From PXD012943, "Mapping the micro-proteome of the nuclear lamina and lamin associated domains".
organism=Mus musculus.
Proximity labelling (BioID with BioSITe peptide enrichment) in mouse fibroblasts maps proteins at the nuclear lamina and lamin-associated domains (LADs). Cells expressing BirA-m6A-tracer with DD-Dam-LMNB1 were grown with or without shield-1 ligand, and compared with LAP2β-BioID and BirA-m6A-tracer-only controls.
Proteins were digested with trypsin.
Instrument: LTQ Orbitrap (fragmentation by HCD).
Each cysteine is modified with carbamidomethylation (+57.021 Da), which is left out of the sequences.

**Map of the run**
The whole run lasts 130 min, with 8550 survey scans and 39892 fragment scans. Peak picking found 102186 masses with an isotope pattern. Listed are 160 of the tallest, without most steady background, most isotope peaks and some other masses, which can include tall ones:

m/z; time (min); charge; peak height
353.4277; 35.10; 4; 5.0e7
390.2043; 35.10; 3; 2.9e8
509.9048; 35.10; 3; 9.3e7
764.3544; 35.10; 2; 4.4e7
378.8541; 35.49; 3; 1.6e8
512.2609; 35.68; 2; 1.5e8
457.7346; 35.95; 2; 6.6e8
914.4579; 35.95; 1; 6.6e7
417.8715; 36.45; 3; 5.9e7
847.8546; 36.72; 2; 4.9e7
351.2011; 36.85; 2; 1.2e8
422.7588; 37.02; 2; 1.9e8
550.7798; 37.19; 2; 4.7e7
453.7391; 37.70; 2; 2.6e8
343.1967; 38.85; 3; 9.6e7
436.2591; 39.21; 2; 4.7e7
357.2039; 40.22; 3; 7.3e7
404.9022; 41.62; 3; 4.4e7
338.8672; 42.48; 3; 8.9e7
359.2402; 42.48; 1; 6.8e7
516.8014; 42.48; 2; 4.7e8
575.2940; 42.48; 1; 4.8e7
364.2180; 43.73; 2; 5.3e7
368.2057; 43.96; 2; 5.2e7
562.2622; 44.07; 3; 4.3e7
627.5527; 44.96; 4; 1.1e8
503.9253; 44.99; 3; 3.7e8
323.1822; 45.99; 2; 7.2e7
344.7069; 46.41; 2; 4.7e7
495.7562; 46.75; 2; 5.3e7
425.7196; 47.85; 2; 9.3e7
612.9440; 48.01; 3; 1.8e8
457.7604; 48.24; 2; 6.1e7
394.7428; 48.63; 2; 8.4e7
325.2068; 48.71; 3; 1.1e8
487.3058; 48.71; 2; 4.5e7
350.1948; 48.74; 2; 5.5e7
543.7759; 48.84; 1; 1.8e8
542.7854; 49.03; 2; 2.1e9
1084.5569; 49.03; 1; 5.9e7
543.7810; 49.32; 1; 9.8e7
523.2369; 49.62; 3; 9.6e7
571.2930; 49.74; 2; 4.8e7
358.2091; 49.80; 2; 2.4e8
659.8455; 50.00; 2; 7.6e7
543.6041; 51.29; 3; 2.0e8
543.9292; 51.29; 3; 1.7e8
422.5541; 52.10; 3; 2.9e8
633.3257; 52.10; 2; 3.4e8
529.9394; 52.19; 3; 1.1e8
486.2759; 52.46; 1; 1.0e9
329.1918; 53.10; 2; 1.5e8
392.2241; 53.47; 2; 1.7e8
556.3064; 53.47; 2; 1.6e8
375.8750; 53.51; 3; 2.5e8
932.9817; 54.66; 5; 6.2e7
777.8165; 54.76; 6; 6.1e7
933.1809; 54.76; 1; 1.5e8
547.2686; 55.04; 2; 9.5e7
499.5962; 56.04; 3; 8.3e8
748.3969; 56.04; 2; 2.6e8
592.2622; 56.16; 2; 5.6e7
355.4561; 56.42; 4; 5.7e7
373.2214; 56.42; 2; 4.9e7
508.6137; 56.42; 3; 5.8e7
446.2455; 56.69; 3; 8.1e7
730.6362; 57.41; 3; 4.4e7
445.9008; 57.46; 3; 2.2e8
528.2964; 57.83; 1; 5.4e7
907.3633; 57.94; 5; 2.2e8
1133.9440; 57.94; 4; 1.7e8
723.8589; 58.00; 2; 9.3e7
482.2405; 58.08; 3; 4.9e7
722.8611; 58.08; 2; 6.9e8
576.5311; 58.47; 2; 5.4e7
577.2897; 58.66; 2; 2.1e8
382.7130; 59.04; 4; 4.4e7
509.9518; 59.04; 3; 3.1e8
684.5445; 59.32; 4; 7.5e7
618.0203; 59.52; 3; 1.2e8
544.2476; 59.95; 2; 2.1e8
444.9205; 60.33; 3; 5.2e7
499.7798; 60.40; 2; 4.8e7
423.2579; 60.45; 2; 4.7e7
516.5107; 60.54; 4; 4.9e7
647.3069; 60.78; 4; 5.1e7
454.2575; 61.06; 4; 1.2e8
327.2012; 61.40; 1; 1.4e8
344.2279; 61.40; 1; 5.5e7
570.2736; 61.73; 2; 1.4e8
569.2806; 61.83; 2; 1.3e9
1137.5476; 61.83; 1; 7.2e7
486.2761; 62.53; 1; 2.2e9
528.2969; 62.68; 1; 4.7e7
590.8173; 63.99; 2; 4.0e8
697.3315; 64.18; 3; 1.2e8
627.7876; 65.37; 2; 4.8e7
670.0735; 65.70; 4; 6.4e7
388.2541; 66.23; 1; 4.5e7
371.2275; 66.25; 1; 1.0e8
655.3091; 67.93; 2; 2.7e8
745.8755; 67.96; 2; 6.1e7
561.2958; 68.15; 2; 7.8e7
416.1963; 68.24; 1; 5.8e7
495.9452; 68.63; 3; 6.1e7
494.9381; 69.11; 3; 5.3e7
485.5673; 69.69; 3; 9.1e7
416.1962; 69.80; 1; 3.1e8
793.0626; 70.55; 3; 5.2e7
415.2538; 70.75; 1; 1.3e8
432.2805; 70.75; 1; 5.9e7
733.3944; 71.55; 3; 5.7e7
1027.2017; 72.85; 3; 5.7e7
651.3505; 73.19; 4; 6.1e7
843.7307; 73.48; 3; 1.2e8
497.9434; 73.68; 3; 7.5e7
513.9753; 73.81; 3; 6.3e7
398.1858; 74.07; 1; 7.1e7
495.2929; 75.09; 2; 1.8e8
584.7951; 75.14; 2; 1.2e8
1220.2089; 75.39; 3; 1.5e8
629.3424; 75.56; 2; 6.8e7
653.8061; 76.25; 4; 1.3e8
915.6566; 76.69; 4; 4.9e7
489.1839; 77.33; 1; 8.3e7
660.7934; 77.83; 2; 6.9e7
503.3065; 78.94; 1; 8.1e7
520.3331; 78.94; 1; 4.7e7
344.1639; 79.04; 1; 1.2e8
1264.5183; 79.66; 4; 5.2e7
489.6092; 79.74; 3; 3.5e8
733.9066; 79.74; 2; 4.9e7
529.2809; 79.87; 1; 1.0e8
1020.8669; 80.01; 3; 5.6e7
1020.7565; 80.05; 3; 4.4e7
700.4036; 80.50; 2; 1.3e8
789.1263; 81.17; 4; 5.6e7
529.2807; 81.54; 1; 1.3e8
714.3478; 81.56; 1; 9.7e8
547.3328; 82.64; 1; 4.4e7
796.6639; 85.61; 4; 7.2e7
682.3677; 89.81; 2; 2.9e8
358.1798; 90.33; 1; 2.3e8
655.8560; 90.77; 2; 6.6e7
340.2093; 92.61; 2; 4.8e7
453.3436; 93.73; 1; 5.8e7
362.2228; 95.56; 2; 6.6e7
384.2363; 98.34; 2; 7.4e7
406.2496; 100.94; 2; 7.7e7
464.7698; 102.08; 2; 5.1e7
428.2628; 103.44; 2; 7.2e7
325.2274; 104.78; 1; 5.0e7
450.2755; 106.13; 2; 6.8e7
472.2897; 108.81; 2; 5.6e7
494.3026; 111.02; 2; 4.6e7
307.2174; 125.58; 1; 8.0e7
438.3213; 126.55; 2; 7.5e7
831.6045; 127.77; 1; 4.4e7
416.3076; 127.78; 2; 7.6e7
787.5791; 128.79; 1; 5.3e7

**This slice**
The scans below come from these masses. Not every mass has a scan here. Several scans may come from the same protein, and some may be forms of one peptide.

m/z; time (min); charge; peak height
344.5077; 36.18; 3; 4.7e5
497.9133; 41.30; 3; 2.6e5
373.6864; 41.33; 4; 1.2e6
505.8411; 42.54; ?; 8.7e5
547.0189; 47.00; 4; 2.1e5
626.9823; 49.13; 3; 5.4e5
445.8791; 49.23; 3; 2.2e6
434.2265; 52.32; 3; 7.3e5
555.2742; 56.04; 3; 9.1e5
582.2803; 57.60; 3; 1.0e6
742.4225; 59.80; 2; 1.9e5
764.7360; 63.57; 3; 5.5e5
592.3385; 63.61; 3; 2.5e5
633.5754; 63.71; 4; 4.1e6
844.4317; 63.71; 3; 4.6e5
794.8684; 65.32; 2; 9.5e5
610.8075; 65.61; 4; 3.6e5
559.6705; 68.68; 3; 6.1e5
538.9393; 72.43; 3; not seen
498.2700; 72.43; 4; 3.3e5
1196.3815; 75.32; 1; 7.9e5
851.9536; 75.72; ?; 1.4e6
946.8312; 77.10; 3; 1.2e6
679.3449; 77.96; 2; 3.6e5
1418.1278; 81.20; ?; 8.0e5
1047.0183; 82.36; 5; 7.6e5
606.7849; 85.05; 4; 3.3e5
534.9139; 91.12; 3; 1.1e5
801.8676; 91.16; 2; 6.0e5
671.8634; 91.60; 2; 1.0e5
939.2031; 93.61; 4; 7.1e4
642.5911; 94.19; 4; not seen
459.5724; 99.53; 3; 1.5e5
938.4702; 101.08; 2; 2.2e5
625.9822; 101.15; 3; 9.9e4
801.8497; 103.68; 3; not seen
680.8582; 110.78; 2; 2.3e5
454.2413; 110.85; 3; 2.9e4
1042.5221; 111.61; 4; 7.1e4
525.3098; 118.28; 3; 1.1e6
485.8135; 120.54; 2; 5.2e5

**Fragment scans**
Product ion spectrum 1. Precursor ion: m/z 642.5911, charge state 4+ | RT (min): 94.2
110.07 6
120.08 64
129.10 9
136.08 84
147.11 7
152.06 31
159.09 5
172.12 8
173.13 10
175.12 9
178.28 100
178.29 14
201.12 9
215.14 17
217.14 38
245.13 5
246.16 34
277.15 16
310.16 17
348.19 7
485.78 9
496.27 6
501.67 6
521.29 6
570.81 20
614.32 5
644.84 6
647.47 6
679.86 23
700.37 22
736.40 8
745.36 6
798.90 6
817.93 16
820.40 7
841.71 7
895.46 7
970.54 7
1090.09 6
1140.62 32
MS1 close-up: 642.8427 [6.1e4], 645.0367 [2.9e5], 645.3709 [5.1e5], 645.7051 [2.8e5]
Identified fragments: y1 at 175.12, y2 at 246.16, y6 at 700.37, y10 at 1140.62, y10++ at 570.81, y12++ at 679.86, y13++ at 736.40, y14++ at 817.93, y20++ at 1090.09, b2 at 245.13, b9 at 820.40, a2 at 217.14, int IY at 277.15, int YLA at 348.19, imm(F) at 120.08, imm(Y) at 136.08
Hits:
1. MIGSGGFGLIYLAFPTNKPNKDAR - 0.90

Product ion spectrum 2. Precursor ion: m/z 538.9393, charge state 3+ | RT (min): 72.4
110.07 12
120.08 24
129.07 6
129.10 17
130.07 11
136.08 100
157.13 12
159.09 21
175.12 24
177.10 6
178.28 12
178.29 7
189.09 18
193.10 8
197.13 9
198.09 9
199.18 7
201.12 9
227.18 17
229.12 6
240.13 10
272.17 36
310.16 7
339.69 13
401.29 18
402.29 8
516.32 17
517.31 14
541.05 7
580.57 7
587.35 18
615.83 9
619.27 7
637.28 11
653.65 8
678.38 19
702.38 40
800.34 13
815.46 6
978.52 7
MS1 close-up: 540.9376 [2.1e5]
Identified fragments: y1 at 175.12, y3 at 401.29, y4 at 516.32, y5 at 587.35, y6 at 702.38, y7 at 815.46, y8 at 978.52, b5 at 637.28, b6 at 800.34, b5-H2O at 619.27, a2 at 189.09, int LL-CO at 199.18, int ID-CO at 201.12, int LL at 227.18, int ID at 229.12, imm(Y) at 136.08
Hits:
1. SEEKYYIDADLLR - 0.99

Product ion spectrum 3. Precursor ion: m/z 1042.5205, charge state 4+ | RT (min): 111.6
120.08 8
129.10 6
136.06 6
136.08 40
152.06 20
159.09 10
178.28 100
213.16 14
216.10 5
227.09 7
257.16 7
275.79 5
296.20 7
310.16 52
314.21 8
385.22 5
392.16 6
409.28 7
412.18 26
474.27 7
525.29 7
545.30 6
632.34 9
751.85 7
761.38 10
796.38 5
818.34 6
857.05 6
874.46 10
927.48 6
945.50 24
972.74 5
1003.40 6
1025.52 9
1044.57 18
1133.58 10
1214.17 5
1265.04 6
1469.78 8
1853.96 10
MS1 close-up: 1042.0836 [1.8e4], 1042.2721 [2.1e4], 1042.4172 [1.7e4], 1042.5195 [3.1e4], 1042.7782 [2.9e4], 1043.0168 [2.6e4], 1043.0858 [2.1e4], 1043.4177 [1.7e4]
Identified fragments: y4 at 474.27, y5 at 545.30, y6 at 632.34, y7 at 761.38, y8 at 874.46, y9 at 945.50, y10 at 1044.57, y12 at 1469.78, y16 at 1853.96, y16++ at 927.48, b2 at 213.16, b3 at 314.21, b10 at 1025.52, y1-H2O at 129.10, y2-H2O at 257.16, y3-H2O at 385.22, b3-H2O at 296.20, b4-H2O at 409.28, int PAGAD at 412.18, int VAK[Biotin] at 525.29
Hits:
1. IVTISDPNNAGCSATMVAVPAGADPSTVAK[Biotin]VAIESAAQQK selected as M+1 - 0.40

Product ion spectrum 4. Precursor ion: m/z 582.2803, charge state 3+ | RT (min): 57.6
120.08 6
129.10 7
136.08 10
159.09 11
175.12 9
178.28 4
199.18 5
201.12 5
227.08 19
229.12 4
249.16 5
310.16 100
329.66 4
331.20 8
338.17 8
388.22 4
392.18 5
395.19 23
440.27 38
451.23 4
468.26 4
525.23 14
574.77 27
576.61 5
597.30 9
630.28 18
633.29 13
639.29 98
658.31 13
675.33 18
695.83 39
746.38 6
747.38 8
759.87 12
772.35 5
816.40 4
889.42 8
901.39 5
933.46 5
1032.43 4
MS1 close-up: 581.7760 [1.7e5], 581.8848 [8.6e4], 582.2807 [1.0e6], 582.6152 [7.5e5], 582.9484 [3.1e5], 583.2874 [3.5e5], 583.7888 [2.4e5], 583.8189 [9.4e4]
Identified fragments: y1 at 175.12, y5++ at 338.17, y6++ at 395.19, y8++ at 525.23, y9++ at 574.77, y10++ at 639.29, y11++ at 695.83, b2 at 468.26, b3 at 597.30, y5-NH3 at 658.31, y5-NH3++ at 329.66, y6-NH3 at 772.35, y7-NH3 at 901.39, y8-NH3 at 1032.43, y10-H2O++ at 630.28, b2-NH3 at 451.23, a2 at 440.27, parent-NH3+++ at 576.61, int EV-CO at 201.12, int EV at 229.12
Hits:
1. K[Biotin]IEVMENPSCRR - 0.90

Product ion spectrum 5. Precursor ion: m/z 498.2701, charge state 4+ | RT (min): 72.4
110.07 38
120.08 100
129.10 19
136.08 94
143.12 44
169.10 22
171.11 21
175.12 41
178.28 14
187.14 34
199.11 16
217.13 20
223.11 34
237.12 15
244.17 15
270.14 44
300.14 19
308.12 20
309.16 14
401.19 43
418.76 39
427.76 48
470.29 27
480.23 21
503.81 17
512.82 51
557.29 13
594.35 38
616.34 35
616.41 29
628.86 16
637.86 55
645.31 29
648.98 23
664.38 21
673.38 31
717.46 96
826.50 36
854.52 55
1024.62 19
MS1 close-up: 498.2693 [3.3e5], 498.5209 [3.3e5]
Identified fragments: y1 at 175.12, y5 at 616.41, y6 at 717.46, y7 at 854.52, y7++ at 427.76, y9 at 1024.62, y9++ at 512.82, y10++ at 594.35, y11++ at 637.86, y12++ at 673.38, b2 at 199.11, b3 at 270.14, b4 at 401.19, b6 at 645.31, y7-H2O++ at 418.76, y9-H2O++ at 503.81, y11-H2O++ at 628.86, y12-H2O++ at 664.38, b5-H2O at 480.23, a2 at 171.11, int PA at 169.10, int PAM at 300.14, int SYG at 308.12, imm(H) at 110.07, imm(F) at 120.08, imm(Y) at 136.08
Hits:
1. TPAMPFASYGLHTSLLKR - 0.99

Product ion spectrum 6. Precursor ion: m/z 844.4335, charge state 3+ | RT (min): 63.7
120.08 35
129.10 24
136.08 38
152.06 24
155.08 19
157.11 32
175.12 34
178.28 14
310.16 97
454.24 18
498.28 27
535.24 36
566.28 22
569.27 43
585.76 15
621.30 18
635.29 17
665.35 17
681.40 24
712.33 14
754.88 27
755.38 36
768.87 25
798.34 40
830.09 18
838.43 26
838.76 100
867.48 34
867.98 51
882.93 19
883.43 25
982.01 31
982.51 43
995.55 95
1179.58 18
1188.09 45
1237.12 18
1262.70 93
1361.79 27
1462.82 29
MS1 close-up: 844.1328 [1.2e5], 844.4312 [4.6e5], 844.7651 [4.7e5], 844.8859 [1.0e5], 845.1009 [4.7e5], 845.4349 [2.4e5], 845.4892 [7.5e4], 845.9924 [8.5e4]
Identified fragments: y1 at 175.12, y7 at 995.55, y7++ at 498.28, y10 at 1262.70, y12 at 1462.82, y14++ at 867.48, y16++ at 982.01, y20++ at 1188.09, b4 at 454.24, b5 at 569.27, b7 at 798.34, b9++ at 535.24, b10++ at 585.76, b11++ at 635.29, b13++ at 712.33, b14++ at 768.87, y1-H2O at 157.11, y20-NH3++ at 1179.58, parent-H2O+++ at 838.43, parent-NH3+++ at 838.76, int PG at 155.08, int PNK[Biotin] at 566.28, int PNK[Biotin]V at 665.35, y14++ iso1 at 867.98, y16++ iso1 at 982.51
Hits:
1. RPAEDNDRDTVPGIPNK[Biotin]VGVR - 0.85

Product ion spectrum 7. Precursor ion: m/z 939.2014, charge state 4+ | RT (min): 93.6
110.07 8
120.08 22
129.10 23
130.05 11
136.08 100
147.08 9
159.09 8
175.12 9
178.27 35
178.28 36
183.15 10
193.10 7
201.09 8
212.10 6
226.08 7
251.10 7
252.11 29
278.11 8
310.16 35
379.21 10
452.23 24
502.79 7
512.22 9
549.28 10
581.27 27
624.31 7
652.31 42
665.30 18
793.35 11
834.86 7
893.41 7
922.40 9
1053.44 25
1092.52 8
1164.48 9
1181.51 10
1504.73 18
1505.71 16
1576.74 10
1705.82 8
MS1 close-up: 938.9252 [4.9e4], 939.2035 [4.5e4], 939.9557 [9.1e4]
Identified fragments: y1 at 175.12, y3 at 379.21, y6 at 665.30, y7 at 793.35, y8 at 922.40, y9 at 1053.44, y10 at 1181.51, y13 at 1504.73, b2 at 252.11, b5 at 549.28, b10 at 1092.52, y10-NH3 at 1164.48, b12-H2O++ at 652.31, int EA at 201.09, int NP at 212.10, int PK[Biotin] at 452.23, int PK[Biotin]E at 581.27, imm(H) at 110.07, imm(F) at 120.08, imm(Y) at 136.08
Hits:
1. HNPTVTGQQEQTYLPK[Biotin]EAPILQMEQNGDFGR selected as M+1 - 0.40

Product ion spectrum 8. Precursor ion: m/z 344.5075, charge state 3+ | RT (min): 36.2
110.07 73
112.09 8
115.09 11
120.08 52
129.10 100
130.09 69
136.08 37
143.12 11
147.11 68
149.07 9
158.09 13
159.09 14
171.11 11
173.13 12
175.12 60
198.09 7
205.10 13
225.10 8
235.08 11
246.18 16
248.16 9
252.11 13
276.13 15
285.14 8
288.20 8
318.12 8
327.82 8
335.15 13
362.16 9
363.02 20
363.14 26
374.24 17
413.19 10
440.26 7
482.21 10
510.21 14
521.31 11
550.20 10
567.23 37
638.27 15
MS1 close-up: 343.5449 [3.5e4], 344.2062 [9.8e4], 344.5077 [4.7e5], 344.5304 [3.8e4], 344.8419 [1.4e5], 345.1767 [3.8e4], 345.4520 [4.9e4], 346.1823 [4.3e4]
Identified fragments: y1 at 147.11, y2 at 246.18, y4 at 374.24, y5 at 521.31, y1-H2O at 129.10, y1-NH3 at 130.09, int FGA at 276.13, int HFGA at 413.19, imm(H) at 110.07, imm(F) at 120.08
Hits:
1. MQNHFGAVK - 0.99

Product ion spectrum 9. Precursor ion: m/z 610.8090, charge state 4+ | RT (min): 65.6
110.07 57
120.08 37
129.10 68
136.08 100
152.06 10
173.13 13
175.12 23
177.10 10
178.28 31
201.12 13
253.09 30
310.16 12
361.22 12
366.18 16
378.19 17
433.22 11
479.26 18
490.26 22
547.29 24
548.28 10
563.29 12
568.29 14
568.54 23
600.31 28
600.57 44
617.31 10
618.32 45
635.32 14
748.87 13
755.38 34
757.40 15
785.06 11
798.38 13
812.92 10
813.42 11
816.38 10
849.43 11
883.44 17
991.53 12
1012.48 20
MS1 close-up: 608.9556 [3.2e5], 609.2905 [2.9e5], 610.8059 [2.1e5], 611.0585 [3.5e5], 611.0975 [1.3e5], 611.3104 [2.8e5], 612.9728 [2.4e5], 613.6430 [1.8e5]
Identified fragments: y1 at 175.12, y3 at 361.22, y4 at 490.26, y5 at 618.32, y6 at 755.38, y6++ at 378.19, y7 at 883.44, y8 at 1012.48, y9++ at 563.29, y12++ at 748.87, y13++ at 812.92, b2 at 253.09, b3 at 366.18, b4 at 479.26, b7 at 816.38, y5-H2O at 600.31, y7-H2O++ at 433.22, b5-H2O at 548.28, b6-H2O at 635.32, b7-H2O at 798.38, int LS-CO at 173.13, int LS at 201.12, imm(H) at 110.07, imm(Y) at 136.08, y13++ iso1 at 813.42
Hits:
1. HDLLSSYKEELLEQHQESVR - 0.99

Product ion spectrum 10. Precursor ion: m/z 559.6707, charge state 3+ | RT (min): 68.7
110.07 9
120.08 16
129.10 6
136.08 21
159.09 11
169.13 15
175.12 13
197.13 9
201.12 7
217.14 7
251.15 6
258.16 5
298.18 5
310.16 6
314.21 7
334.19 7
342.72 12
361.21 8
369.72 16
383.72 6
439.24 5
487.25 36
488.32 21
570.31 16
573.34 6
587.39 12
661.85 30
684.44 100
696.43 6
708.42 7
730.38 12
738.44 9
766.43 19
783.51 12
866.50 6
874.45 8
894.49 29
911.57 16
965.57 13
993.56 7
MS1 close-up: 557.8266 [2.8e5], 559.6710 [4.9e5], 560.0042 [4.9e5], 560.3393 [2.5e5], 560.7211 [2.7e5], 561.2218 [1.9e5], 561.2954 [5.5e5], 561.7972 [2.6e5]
Identified fragments: y1 at 175.12, y4 at 488.32, y5 at 587.39, y6 at 684.44, y6++ at 342.72, y7 at 783.51, y8 at 911.57, y12++ at 696.43, b4 at 570.31, b5++ at 334.19, b6 at 766.43, b6++ at 383.72, b7 at 894.49, b8 at 993.56, b7-NH3++ at 439.24, a2 at 258.16, a6 at 738.44, a7 at 866.50, a8 at 965.57, int PV-CO at 169.13, int PV at 197.13, int VT at 201.12, int PVT at 298.18, int VTL at 314.21, imm(W) at 159.09
Hits:
1. WVRQPVQVPVTLVR - 0.99

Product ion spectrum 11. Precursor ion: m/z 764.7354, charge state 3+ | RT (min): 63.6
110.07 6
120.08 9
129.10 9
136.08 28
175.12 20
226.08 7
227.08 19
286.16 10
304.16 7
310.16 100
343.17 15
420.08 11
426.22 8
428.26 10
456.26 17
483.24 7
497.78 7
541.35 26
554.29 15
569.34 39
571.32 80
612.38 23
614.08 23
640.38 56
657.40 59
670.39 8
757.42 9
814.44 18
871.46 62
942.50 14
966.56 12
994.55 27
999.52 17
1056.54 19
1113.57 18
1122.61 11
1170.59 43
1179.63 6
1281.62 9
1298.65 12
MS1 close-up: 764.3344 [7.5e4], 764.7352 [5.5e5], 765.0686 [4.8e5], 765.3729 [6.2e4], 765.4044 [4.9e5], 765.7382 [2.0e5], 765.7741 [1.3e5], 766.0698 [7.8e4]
Identified fragments: y1 at 175.12, y2 at 304.16, y5 at 571.32, y5++ at 286.16, y6 at 670.39, y7 at 757.42, y8 at 814.44, y9 at 871.46, y10 at 942.50, y11 at 999.52, y12 at 1056.54, y13 at 1113.57, y14 at 1170.59, y15 at 1298.65, b3 at 343.17, b4 at 456.26, b5 at 569.34, b6 at 640.38, b7 at 994.55, b7++ at 497.78, b8 at 1122.61, b9 at 1179.63, y5-NH3 at 554.29, y15-NH3 at 1281.62, a4 at 428.26, a5 at 541.35, a6 at 612.38, a7 at 966.56, int AK[Biotin] at 426.22, int K[Biotin]Q at 483.24
Hits:
1. RGEIIAK[Biotin]QGGGGAGGSVPGIER - 0.90

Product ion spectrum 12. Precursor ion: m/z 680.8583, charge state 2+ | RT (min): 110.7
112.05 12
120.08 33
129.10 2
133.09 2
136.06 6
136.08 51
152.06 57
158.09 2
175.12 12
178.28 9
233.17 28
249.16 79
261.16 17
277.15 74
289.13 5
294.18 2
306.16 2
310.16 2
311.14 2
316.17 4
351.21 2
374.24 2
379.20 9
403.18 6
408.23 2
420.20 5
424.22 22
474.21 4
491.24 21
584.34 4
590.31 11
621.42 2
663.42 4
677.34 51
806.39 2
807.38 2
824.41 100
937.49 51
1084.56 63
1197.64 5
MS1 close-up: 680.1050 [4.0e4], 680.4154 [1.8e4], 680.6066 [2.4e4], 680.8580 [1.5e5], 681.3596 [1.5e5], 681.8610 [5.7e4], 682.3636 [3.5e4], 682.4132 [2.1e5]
Identified fragments: y1 at 175.12, y2 at 306.16, y3 at 420.20, y4 at 491.24, y5 at 590.31, y6 at 677.34, y7 at 824.41, y8 at 937.49, y9 at 1084.56, y10 at 1197.64, b2 at 277.15, b3 at 424.22, y1-NH3 at 158.09, y2-NH3 at 289.13, y3-NH3 at 403.18, y4-NH3 at 474.21, y7-H2O at 806.39, y7-NH3 at 807.38, a2 at 249.16, int LF-CO at 233.17, int LF at 261.16, int LFI at 374.24, int FIF at 408.23, imm(F) at 120.08, imm(Y) at 136.08
Hits:
1. YLFIFSVANMR - 0.99

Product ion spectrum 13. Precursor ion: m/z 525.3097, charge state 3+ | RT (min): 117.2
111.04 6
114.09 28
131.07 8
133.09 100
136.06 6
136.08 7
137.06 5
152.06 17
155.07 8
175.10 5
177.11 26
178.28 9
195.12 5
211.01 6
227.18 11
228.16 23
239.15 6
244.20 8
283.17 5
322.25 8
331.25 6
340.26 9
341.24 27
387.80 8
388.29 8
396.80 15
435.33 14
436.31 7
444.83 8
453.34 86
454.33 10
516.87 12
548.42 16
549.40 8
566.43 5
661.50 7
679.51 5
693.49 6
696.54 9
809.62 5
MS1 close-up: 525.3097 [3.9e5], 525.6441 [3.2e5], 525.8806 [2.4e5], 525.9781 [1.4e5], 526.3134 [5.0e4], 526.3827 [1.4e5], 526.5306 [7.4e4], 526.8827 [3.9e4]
Identified fragments: no ion series assigned
Hits: unknown

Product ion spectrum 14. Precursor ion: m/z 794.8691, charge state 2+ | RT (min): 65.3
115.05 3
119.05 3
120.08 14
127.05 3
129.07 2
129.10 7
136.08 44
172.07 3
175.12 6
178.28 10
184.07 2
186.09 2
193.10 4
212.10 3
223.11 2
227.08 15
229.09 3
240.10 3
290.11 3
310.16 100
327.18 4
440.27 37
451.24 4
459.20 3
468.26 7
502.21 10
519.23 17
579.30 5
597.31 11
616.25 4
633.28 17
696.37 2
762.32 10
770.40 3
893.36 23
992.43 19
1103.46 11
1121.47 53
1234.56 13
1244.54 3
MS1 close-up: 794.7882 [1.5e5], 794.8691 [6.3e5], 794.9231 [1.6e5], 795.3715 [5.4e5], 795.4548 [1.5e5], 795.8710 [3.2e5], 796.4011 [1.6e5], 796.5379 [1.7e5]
Against scan 4, the neutral mass is about 156.10 Da lighter. The peaks in common include scan 4's b2, b3 and y1.
Identified fragments: y1 at 175.12, y4 at 519.23, y5 at 633.28, y6 at 762.32, y7 at 893.36, y8 at 992.43, y9 at 1121.47, y10 at 1234.56, b2 at 468.26, b3 at 597.31, b4 at 696.37, y4-NH3 at 502.21, y5-NH3 at 616.25, y9-H2O at 1103.46, b2-NH3 at 451.24, b3-H2O at 579.30, a1 at 327.18, a2 at 440.27, int NP at 212.10
Hits:
1. K[Biotin]IEVMENPSCR - 0.90

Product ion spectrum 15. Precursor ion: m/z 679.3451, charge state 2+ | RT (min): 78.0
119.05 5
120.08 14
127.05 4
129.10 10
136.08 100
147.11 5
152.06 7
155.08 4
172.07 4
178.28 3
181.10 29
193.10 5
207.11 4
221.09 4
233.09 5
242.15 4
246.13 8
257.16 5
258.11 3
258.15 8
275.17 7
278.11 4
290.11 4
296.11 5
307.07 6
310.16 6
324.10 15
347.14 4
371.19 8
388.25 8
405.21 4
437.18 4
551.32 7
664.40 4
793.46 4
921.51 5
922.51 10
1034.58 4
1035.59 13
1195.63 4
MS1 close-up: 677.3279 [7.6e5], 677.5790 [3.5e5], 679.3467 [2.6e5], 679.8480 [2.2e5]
Identified fragments: y1 at 147.11, y2 at 275.17, y3 at 388.25, y4 at 551.32, y5 at 664.40, y7 at 921.51, y8 at 1034.58, b2 at 324.10, b3 at 437.18, y1-H2O at 129.10, y2-H2O at 257.16, y2-NH3 at 258.15, a2 at 296.11, int QL at 242.15, int EQ at 258.11, int LEQ at 371.19, int QLY at 405.21, imm(Y) at 136.08
Hits:
1. YCLEQLYLQK - 0.99

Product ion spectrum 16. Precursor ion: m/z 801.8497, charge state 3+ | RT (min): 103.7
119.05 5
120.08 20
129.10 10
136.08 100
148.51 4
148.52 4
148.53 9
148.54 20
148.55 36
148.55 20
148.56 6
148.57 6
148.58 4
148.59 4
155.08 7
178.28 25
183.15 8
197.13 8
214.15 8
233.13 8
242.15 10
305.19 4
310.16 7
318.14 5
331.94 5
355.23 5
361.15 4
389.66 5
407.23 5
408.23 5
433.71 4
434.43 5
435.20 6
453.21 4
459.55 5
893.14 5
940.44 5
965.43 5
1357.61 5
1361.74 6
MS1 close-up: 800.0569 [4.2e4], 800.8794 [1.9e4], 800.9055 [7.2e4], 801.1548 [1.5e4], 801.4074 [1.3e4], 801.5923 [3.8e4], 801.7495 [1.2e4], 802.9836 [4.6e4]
Identified fragments: no ion series assigned
Hits: none found

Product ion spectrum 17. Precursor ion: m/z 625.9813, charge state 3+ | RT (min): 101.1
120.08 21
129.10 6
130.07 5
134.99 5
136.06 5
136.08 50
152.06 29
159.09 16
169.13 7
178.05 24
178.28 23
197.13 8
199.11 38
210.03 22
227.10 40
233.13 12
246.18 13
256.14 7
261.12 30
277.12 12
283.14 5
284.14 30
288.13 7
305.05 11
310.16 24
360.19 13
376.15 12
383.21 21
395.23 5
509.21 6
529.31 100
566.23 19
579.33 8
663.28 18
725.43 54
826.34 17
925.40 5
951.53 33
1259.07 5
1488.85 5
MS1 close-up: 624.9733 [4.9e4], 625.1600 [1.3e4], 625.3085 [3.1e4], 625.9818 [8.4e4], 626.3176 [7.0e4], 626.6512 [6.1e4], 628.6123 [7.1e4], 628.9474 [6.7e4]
Identified fragments: y2 at 246.18, y4 at 529.31, y6 at 725.43, y8 at 951.53, b2 at 288.13, b4 at 566.23, b5 at 663.28, b6 at 826.34, b7 at 925.40, y1-H2O at 129.10, int VP-CO at 169.13, int VP at 197.13, int PE-CO at 199.11, int PE at 227.10, int PY-CO at 233.13, int PW-CO at 256.14, int PY at 261.12, int PW at 284.14, int PYV at 360.19, int YDP at 376.15, int VPW at 383.21, int PVPWV at 579.33, imm(Y) at 136.08, imm(W) at 159.09
Hits:
1. WTYDPYVPEPVPWVK - 0.99

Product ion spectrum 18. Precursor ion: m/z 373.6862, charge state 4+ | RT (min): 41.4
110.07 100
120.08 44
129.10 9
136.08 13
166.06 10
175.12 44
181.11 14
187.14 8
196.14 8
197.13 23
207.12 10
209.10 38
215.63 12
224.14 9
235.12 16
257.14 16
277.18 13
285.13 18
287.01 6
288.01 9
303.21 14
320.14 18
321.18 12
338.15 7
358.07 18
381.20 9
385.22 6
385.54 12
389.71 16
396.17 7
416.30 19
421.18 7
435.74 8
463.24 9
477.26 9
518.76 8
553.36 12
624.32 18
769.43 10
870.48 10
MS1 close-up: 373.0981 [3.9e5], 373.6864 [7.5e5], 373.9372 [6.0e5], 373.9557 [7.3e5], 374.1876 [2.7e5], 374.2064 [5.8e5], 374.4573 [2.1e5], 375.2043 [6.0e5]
Identified fragments: y1 at 175.12, y4++ at 321.18, y5++ at 389.71, y6++ at 463.24, b2 at 209.10, b3 at 338.15, y3-NH3 at 477.26, y4-NH3 at 624.32, y5-NH3++ at 381.20, y7-NH3++ at 518.76, b3-H2O at 320.14, b4-H2O at 421.18, a2 at 181.11, int FH-CO at 257.14, int FH at 285.13, imm(H) at 110.07, imm(F) at 120.08, imm(Y) at 136.08
Hits:
1. HAETQFHFYRR - 0.99
Likely also present: QLPHFTSEHIKR, charge 4, m/z 373.96; its peaks: y2 at 303.21, y3 at 416.30, y4 at 553.36, y6 at 769.43, y7 at 870.48

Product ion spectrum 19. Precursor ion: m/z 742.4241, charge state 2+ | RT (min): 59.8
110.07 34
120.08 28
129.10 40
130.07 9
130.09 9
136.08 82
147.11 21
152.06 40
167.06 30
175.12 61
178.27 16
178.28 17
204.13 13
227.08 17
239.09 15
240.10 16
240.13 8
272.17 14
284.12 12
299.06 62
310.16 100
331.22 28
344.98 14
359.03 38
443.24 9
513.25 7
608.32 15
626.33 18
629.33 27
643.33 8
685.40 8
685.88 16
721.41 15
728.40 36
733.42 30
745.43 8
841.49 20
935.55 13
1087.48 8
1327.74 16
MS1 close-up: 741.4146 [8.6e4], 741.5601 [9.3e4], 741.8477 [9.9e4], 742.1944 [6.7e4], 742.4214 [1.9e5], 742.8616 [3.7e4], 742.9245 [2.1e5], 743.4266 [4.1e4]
Identified fragments: no ion series assigned
Hits: no confident match

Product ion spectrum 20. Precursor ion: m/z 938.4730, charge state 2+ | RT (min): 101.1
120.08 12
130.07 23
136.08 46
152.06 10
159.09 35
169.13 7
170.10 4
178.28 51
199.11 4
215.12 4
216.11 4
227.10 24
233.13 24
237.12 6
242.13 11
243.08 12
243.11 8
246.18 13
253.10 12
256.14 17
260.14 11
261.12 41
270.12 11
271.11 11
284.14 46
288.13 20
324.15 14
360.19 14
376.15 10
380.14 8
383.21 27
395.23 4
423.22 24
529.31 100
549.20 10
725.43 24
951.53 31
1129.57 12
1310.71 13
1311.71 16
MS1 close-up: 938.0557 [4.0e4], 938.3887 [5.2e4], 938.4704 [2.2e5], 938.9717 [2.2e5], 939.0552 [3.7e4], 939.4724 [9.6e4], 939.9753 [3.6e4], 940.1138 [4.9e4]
The same neutral mass as scan 17, in a different charge state and at about the same time. Recurring here: that scan's b2, y2, y4, y6 and y8.
Identified fragments: y2 at 246.18, y4 at 529.31, y6 at 725.43, y8 at 951.53, y11 at 1310.71, b2 at 288.13, b2-H2O at 270.12, a2 at 260.14, int PEP at 324.15, int PYV at 360.19, int YDP at 376.15, int TYD at 380.14, int VPW at 383.21, int VPEP at 423.22, imm(Y) at 136.08, imm(W) at 159.09, y11 iso1 at 1311.71
Hits:
1. WTYDPYVPEPVPWVK - 0.90

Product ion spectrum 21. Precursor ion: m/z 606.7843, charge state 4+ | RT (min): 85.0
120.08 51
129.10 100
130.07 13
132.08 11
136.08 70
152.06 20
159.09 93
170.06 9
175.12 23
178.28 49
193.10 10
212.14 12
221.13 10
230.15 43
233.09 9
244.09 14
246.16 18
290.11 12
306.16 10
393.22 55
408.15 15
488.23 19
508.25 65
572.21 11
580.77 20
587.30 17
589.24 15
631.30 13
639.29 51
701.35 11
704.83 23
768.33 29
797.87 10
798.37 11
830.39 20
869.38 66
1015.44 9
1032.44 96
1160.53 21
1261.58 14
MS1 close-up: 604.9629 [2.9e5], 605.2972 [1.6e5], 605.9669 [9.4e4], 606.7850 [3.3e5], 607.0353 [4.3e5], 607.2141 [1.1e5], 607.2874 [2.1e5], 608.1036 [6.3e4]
Identified fragments: y1 at 175.12, y2 at 246.16, y3 at 393.22, y4 at 508.25, y5 at 639.29, y6 at 768.33, y7 at 869.38, y8 at 1032.44, y9 at 1160.53, y9++ at 580.77, y10 at 1261.58, y10++ at 631.30, y11++ at 704.83, y12++ at 797.87, b2 at 230.15, b4 at 488.23, b5 at 587.30, b6 at 701.35, b7 at 830.39, b2-H2O at 212.14, int NE at 244.09, imm(F) at 120.08, imm(Y) at 136.08, imm(W) at 159.09, y12++ iso1 at 798.37
Hits:
1. TKEEVNEWFTKYTEMDFAR - 0.99

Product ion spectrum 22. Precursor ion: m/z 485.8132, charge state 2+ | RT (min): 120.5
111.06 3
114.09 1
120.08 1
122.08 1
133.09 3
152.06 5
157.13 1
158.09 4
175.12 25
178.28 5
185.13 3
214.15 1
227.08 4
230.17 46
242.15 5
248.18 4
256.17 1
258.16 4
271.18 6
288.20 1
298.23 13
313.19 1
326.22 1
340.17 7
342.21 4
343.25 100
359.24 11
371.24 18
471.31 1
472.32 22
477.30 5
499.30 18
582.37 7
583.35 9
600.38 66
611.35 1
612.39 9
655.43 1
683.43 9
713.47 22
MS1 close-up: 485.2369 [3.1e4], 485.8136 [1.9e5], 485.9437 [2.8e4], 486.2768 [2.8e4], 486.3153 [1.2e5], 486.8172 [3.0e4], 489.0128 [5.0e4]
Identified fragments: y1 at 175.12, y2 at 288.20, y4 at 472.32, y5 at 600.38, b3 at 371.24, b4 at 499.30, b6 at 683.43, b6++ at 342.21, y1-NH3 at 158.09, y2-NH3 at 271.18, y5-NH3 at 583.35, a3 at 343.25, a4 at 471.31, a6 at 655.43, parent-NH3++ at 477.30, int AL-CO at 157.13, int AL at 185.13, int QAL at 313.19
Hits:
1. KKNQALLR - 0.60
2. QRLTAILR - 0.05
The fragments do not clearly separate these candidates.

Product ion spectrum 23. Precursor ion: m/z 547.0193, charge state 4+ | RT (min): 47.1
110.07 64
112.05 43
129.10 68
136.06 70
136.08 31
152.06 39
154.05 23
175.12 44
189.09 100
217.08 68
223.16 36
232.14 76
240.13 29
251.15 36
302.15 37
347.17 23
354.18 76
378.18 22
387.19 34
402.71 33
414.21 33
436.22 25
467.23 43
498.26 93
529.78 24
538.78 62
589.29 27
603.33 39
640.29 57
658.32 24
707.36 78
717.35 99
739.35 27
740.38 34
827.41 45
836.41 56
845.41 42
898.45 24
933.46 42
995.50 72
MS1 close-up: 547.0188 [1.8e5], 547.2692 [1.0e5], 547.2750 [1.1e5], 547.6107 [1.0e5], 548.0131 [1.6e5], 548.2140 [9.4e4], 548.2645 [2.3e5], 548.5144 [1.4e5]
Identified fragments: y1 at 175.12, y4 at 603.33, y5 at 740.38, y6 at 827.41, y6++ at 414.21, y7 at 898.45, y8 at 995.50, y8++ at 498.26, b2 at 251.15, b5++ at 302.15, b7-H2O++ at 387.19, a2 at 223.16, imm(H) at 110.07
Hits:
1. HISHQTSVNADPASHEIWR - 0.90
Likely also present: SEADAEKNLEEKQGAEIDGR, charge 4, m/z 548.01; its peaks: b2 at 217.08, y2 at 232.14, y3 at 347.17, y5 at 589.29, y7 at 717.35, y8 at 845.41

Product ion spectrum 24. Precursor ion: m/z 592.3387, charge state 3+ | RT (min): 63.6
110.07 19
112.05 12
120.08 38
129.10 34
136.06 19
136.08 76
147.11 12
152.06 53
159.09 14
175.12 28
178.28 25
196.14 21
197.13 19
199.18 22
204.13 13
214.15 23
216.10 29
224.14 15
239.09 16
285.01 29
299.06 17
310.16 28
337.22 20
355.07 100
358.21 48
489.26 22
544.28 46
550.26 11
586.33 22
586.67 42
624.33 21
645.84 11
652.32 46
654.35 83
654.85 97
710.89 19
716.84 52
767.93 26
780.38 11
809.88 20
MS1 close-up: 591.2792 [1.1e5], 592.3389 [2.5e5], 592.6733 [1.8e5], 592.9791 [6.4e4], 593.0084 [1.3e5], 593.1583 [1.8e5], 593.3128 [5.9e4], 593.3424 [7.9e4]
Identified fragments: y1 at 147.11, y2 at 204.13, y4 at 358.21, y11++ at 654.35, y12++ at 710.89, y1-H2O at 129.10, y11-NH3++ at 645.84, b2-H2O at 224.14, b3-H2O at 337.22, a2 at 214.15, parent-H2O+++ at 586.33, parent-NH3+++ at 586.67, y11++ iso1 at 654.85
Hits:
1. QLLLPK[Biotin]RGPSTPGGK - 0.35

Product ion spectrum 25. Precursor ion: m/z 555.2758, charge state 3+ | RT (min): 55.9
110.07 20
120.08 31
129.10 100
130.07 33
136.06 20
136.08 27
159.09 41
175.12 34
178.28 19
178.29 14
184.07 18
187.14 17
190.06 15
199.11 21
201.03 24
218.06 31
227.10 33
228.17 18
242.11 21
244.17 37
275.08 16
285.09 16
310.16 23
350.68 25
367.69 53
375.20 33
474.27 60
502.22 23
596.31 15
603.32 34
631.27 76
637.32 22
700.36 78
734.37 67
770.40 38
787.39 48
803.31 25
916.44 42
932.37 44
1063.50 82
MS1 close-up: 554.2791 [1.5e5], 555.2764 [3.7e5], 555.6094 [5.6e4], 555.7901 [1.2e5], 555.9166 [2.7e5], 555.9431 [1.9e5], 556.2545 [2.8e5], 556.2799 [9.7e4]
Identified fragments: y1 at 175.12, y3 at 375.20, y4 at 474.27, y6 at 700.36, y6++ at 350.68, y7 at 787.39, y8 at 916.44, y9 at 1063.50, y10++ at 596.31, b2 at 218.06, b3 at 275.08, a2 at 190.06, int PE-CO at 199.11, int PE at 227.10, int VK at 228.17, imm(F) at 120.08
Hits:
1. GCGVVKFESPEVAER - 0.99
Likely also present: SREEEWDPEYTPK, charge 3, m/z 555.92; its peaks: y2 at 244.17, b4 at 502.22, b5 at 631.27, y5 at 637.32, y6 at 734.37, b7 at 932.37

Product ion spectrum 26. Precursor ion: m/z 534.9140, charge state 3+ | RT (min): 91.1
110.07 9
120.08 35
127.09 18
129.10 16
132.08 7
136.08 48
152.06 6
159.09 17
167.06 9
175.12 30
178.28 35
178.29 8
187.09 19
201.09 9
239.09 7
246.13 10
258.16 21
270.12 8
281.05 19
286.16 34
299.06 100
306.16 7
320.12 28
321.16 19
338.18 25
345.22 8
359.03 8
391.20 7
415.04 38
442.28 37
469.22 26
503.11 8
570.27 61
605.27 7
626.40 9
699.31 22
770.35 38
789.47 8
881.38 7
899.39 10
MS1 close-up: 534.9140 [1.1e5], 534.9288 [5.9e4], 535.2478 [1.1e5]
Identified fragments: y1 at 175.12, y2 at 338.18, y3 at 469.22, y4 at 570.27, y5 at 699.31, y6 at 770.35, y7 at 899.39, b2 at 286.16, b5 at 605.27, y2-NH3 at 321.16, y7-H2O at 881.38, a2 at 258.16, int EA at 201.09, int FGD at 320.12, imm(F) at 120.08, imm(Y) at 136.08, imm(W) at 159.09
Hits:
1. VWFGDVEAETMYR - 0.99

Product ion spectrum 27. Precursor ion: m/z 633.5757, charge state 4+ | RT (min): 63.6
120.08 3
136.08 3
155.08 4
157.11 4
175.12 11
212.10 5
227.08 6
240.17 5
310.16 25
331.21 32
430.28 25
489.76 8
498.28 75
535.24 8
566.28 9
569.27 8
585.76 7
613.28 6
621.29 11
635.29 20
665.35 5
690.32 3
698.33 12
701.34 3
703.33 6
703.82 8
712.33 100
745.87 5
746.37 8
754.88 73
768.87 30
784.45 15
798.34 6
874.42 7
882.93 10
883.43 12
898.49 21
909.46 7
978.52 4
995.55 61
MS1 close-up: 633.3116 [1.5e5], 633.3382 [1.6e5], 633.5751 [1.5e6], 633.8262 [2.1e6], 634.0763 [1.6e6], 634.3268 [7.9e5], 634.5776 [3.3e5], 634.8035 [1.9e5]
The same neutral mass as scan 6, in a different charge state and at about the same time. Shared peaks include scan 6's b9++, b10++, b11++, b13++, b14++, y1, y7 and y7++.
Identified fragments: y1 at 175.12, y3 at 331.21, y4 at 430.28, y5 at 784.45, y6 at 898.49, y7 at 995.55, y7++ at 498.28, b5 at 569.27, b7 at 798.34, b9++ at 535.24, b10++ at 585.76, b11++ at 635.29, b13++ at 712.33, b14++ at 768.87, b16++ at 874.42, b17+++ at 701.34, y1-H2O at 157.11, y7-NH3 at 978.52, y7-NH3++ at 489.76, b13-H2O++ at 703.33, b13-NH3++ at 703.82, int PG at 155.08, int PN at 212.10, int PNK[Biotin] at 566.28, int PNK[Biotin]V at 665.35
Hits:
1. RPAEDNDRDTVPGIPNK[Biotin]VGVR - 0.90

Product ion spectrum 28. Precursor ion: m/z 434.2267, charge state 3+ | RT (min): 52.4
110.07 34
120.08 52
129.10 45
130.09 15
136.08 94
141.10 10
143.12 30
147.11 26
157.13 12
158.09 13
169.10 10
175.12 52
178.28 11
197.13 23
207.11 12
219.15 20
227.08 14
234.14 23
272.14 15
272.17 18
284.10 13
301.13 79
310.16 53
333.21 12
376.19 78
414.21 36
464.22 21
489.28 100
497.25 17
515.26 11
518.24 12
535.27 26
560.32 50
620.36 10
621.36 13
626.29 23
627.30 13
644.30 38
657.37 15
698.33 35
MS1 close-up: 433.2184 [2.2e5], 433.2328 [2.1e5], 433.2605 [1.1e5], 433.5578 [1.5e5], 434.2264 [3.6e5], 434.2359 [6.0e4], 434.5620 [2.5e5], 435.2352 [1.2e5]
Identified fragments: y1 at 175.12, y3 at 376.19, y4 at 489.28, y5 at 560.32, y6 at 657.37, b2 at 301.13, b3 at 414.21, b4 at 515.26, b5 at 644.30, y1-NH3 at 158.09, y2-NH3 at 272.14, b4-H2O at 497.25, b5-H2O at 626.29, int PA-CO at 141.10, int PA at 169.10, imm(H) at 110.07, imm(Y) at 136.08
Hits:
1. YHLTEPALSNR - 0.99

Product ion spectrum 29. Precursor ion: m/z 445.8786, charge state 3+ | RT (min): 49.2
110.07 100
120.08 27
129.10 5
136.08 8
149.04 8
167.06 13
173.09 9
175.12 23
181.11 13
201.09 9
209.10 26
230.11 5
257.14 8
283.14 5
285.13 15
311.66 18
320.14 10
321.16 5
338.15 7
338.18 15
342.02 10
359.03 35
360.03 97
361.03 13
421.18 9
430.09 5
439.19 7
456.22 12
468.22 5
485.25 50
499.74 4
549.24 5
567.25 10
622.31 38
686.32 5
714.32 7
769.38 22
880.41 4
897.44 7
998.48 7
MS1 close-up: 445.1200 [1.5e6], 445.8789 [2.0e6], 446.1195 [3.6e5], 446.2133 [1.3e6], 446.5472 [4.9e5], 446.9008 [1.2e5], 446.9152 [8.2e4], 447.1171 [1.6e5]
Against scan 18, the neutral mass is about 156.10 Da lighter. Shared peaks include scan 18's b2, b3 and y1. Shifted by that mass, divided by the ion's charge: that scan's y5++ to 311.66 (y4++ here).
Identified fragments: y1 at 175.12, y2 at 338.18, y3 at 485.25, y4 at 622.31, y4++ at 311.66, y5 at 769.38, y6 at 897.44, y7 at 998.48, y7++ at 499.74, b2 at 209.10, b3 at 338.15, b4 at 439.19, b5 at 567.25, b6 at 714.32, y2-NH3 at 321.16, y3-NH3 at 468.22, y6-NH3 at 880.41, b3-H2O at 320.14, b4-H2O at 421.18, b5-H2O at 549.24, a2 at 181.11, a6 at 686.32, int AE-CO at 173.09, int AE at 201.09, int TQ at 230.11, int FH-CO at 257.14, int FH at 285.13, imm(H) at 110.07, imm(F) at 120.08, imm(Y) at 136.08
Hits:
1. HAETQFHFYR - 0.99

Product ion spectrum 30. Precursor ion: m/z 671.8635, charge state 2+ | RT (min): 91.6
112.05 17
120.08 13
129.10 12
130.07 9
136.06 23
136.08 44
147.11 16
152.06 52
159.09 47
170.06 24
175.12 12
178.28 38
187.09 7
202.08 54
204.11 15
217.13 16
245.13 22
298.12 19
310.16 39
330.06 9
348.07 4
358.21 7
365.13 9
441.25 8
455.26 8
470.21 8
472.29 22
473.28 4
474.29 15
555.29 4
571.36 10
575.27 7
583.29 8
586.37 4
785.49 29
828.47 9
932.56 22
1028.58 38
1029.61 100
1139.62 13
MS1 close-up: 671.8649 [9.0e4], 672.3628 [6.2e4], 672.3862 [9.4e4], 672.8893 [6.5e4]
Identified fragments: y1 at 147.11, y4 at 474.29, y5 at 828.47, y7 at 1028.58, y1-H2O at 129.10, y8-NH3 at 1139.62, b2-NH3 at 298.12, imm(W) at 159.09
Hits:
1. WQSLK[Biotin]DLVK - 0.90

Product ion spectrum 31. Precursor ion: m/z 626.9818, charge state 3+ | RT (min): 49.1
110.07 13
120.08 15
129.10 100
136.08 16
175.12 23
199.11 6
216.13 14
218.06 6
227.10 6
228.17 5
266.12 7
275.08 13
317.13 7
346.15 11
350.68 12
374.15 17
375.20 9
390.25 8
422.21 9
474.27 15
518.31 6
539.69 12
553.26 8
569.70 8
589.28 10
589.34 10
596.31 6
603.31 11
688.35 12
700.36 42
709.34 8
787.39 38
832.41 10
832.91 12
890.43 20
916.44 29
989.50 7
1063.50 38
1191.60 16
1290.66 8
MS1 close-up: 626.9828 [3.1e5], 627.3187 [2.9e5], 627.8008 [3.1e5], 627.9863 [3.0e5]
Compared with scan 25, this peptide measures about 215.12 Da heavier. Shared peaks include that scan's y3, y4, y6, y6++, y7, y8, y9 and y10++.
Identified fragments: y1 at 175.12, y3 at 375.20, y4 at 474.27, y5 at 603.31, y6 at 700.36, y6++ at 350.68, y7 at 787.39, y8 at 916.44, y9 at 1063.50, y10 at 1191.60, y10++ at 596.31, y11 at 1290.66, y15++ at 832.41, b2 at 216.13, b6 at 589.28, b7 at 688.35, b2-NH3 at 199.11, int GC at 218.06, int PE at 227.10, int VK at 228.17, int GCG at 275.08, int CGV at 317.13, int KGC at 346.15, int GCGV at 374.15, imm(F) at 120.08, y15++ iso1 at 832.91
Hits:
1. SKGCGVVKFESPEVAER - 0.99
Likely also present: HQGVMVGMGQKDSYVGDEAQSKR, charge 4, m/z 627.55; its peaks: b2 at 266.12, y3 at 390.25, b4 at 422.21, y4 at 518.31, b5 at 553.26, y5 at 589.34, b7 at 709.34, y8 at 890.43, y9 at 989.50

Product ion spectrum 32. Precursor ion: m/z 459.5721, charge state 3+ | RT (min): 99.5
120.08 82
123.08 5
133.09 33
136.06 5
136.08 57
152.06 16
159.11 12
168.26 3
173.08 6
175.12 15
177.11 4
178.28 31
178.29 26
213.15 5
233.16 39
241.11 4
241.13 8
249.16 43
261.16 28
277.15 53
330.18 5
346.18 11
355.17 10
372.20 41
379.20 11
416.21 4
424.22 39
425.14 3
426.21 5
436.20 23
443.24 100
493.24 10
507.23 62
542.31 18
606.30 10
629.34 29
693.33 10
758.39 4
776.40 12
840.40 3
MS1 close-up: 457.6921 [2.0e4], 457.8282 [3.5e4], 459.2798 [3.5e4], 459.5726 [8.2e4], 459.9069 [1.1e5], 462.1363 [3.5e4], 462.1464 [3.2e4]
Compared with scan 12, the neutral mass is about 15.99 Da heavier. Recurring here: that scan's b2, b3 and y1. Shifted by that mass: scan 12's y3 to 436.20, y4 to 507.23, y5 to 606.30, y6 to 693.33, y7 to 840.40.
Identified fragments: y1 at 175.12, y3 at 436.20, y4 at 507.23, y5 at 606.30, y6 at 693.33, y7 at 840.40, b2 at 277.15, b3 at 424.22, y3-CH4SO at 372.20, y4-CH4SO at 443.24, y5-CH4SO at 542.31, y6-CH4SO at 629.34, y7-CH4SO at 776.40, a2 at 249.16, int LF-CO at 233.16, int LF at 261.16, imm(F) at 120.08, imm(Y) at 136.08
Hits:
1. YLFIFSVANM[Oxidation]R - 0.99

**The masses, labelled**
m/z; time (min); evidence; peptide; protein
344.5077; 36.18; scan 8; MQNHFGAVK; Nup54
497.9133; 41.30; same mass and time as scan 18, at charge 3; HAETQFHFYRR; Urb2
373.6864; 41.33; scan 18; HAETQFHFYRR; Urb2
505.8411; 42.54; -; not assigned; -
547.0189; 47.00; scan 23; HISHQTSVNADPASHEIWR; Smpd4
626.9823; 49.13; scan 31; SKGCGVVKFESPEVAER; Hnrnpm
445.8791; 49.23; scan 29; HAETQFHFYR; Urb2
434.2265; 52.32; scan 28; YHLTEPALSNR; Smpd4
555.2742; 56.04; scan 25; GCGVVKFESPEVAER; Hnrnpm
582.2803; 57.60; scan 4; K[Biotin]IEVMENPSCRR; Arid2
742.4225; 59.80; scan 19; not assigned; -
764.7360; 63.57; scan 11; RGEIIAK[Biotin]QGGGGAGGSVPGIER; Hnrnpm
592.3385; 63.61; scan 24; QLLLPK[Biotin]RGPSTPGGK (only a guess); Arid2, if the peptide is right
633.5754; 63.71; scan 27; RPAEDNDRDTVPGIPNK[Biotin]VGVR; Arid2
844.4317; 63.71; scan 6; RPAEDNDRDTVPGIPNK[Biotin]VGVR; Arid2
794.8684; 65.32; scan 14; K[Biotin]IEVMENPSCR; Arid2
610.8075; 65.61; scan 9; HDLLSSYKEELLEQHQESVR; Urb2
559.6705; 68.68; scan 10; WVRQPVQVPVTLVR; Rbpj
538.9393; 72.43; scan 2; SEEKYYIDADLLR; Nup54
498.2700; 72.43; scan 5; TPAMPFASYGLHTSLLKR; Smpd4
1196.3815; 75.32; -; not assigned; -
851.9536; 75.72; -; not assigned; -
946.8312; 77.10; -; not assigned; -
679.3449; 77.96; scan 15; YCLEQLYLQK; Urb2
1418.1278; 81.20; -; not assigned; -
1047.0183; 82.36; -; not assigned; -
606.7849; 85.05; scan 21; TKEEVNEWFTKYTEMDFAR; Mrto4
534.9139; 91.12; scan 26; VWFGDVEAETMYR; Rbpj (or a close relative)
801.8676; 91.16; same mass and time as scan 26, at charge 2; VWFGDVEAETMYR; Rbpj (or a close relative)
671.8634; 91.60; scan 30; WQSLK[Biotin]DLVK; Hnrnpm
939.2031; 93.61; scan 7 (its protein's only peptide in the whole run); HNPTVTGQQEQTYLPK[Biotin]EAPILQMEQNGDFGR selected as M+1 (only a guess); Larp4, if the peptide is right (rests on one peptide)
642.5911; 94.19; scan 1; MIGSGGFGLIYLAFPTNKPNKDAR; Vrk2
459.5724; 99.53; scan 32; YLFIFSVANM[Oxidation]R; Mrto4
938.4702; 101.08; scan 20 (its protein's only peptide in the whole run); WTYDPYVPEPVPWVK; Tsr1 (rests on one peptide)
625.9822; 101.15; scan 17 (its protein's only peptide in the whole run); WTYDPYVPEPVPWVK; Tsr1 (rests on one peptide)
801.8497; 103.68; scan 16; not assigned; -
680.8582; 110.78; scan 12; YLFIFSVANMR; Mrto4
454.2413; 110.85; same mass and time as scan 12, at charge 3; YLFIFSVANMR; Mrto4
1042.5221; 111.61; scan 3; IVTISDPNNAGCSATMVAVPAGADPSTVAK[Biotin]VAIESAAQQK selected as M+1 (only a guess); Arid2, if the peptide is right
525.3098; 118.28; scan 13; not assigned; -
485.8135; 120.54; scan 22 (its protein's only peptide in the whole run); KKNQALLR (uncertain); Ccdc9b, if the peptide is right (rests on one peptide)

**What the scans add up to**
- Scans 2 and 8: 2 peptides of Nuclear pore complex protein Nup54 (Nup54, Q8BTS4). These scans cover residues 443-464 of its 510 residues.
- Scans 4, 6, 14 and 27: 3 peptides of AT-rich interactive domain-containing protein 2 (Arid2, E9Q7E2). These scans cover residues 1256-1267 and 1511-1531 of its 1828 residues. Scans 3 and 24 may belong here too.
- Scans 5, 23 and 28: 3 peptides of Sphingomyelin phosphodiesterase 4 (Smpd4, Q6ZPR5). These scans cover residues 221-257 and 735-745 of its 823 residues.
- Scans 9, 15, 18 and 29: 4 peptides of URB2 ribosome biogenesis 2 homolog (S. cerevisiae) (Urb2, E9Q7L1). These scans cover residues 248-267, 382-392 and 672-681 of its 1524 residues.
- Scans 10 and 26: 2 peptides of Recombining binding protein suppressor of hairless (Rbpj, P31266). These scans cover residues 410-422 and 443-456 of its 526 residues. 1 of the peptides could also come from a close relative.
- Scans 11, 25, 30 and 31: 4 peptides of Heterogeneous nuclear ribonucleoprotein M (Hnrnpm, Q9D0E1). These scans cover residues 83-91, 381-402 and 690-706 of its 729 residues.
- Scans 12, 21 and 32: 2 peptides of mRNA turnover protein 4 homolog (Mrto4, Q9D0I8). These scans cover residues 39-49 and 108-126 of its 239 residues.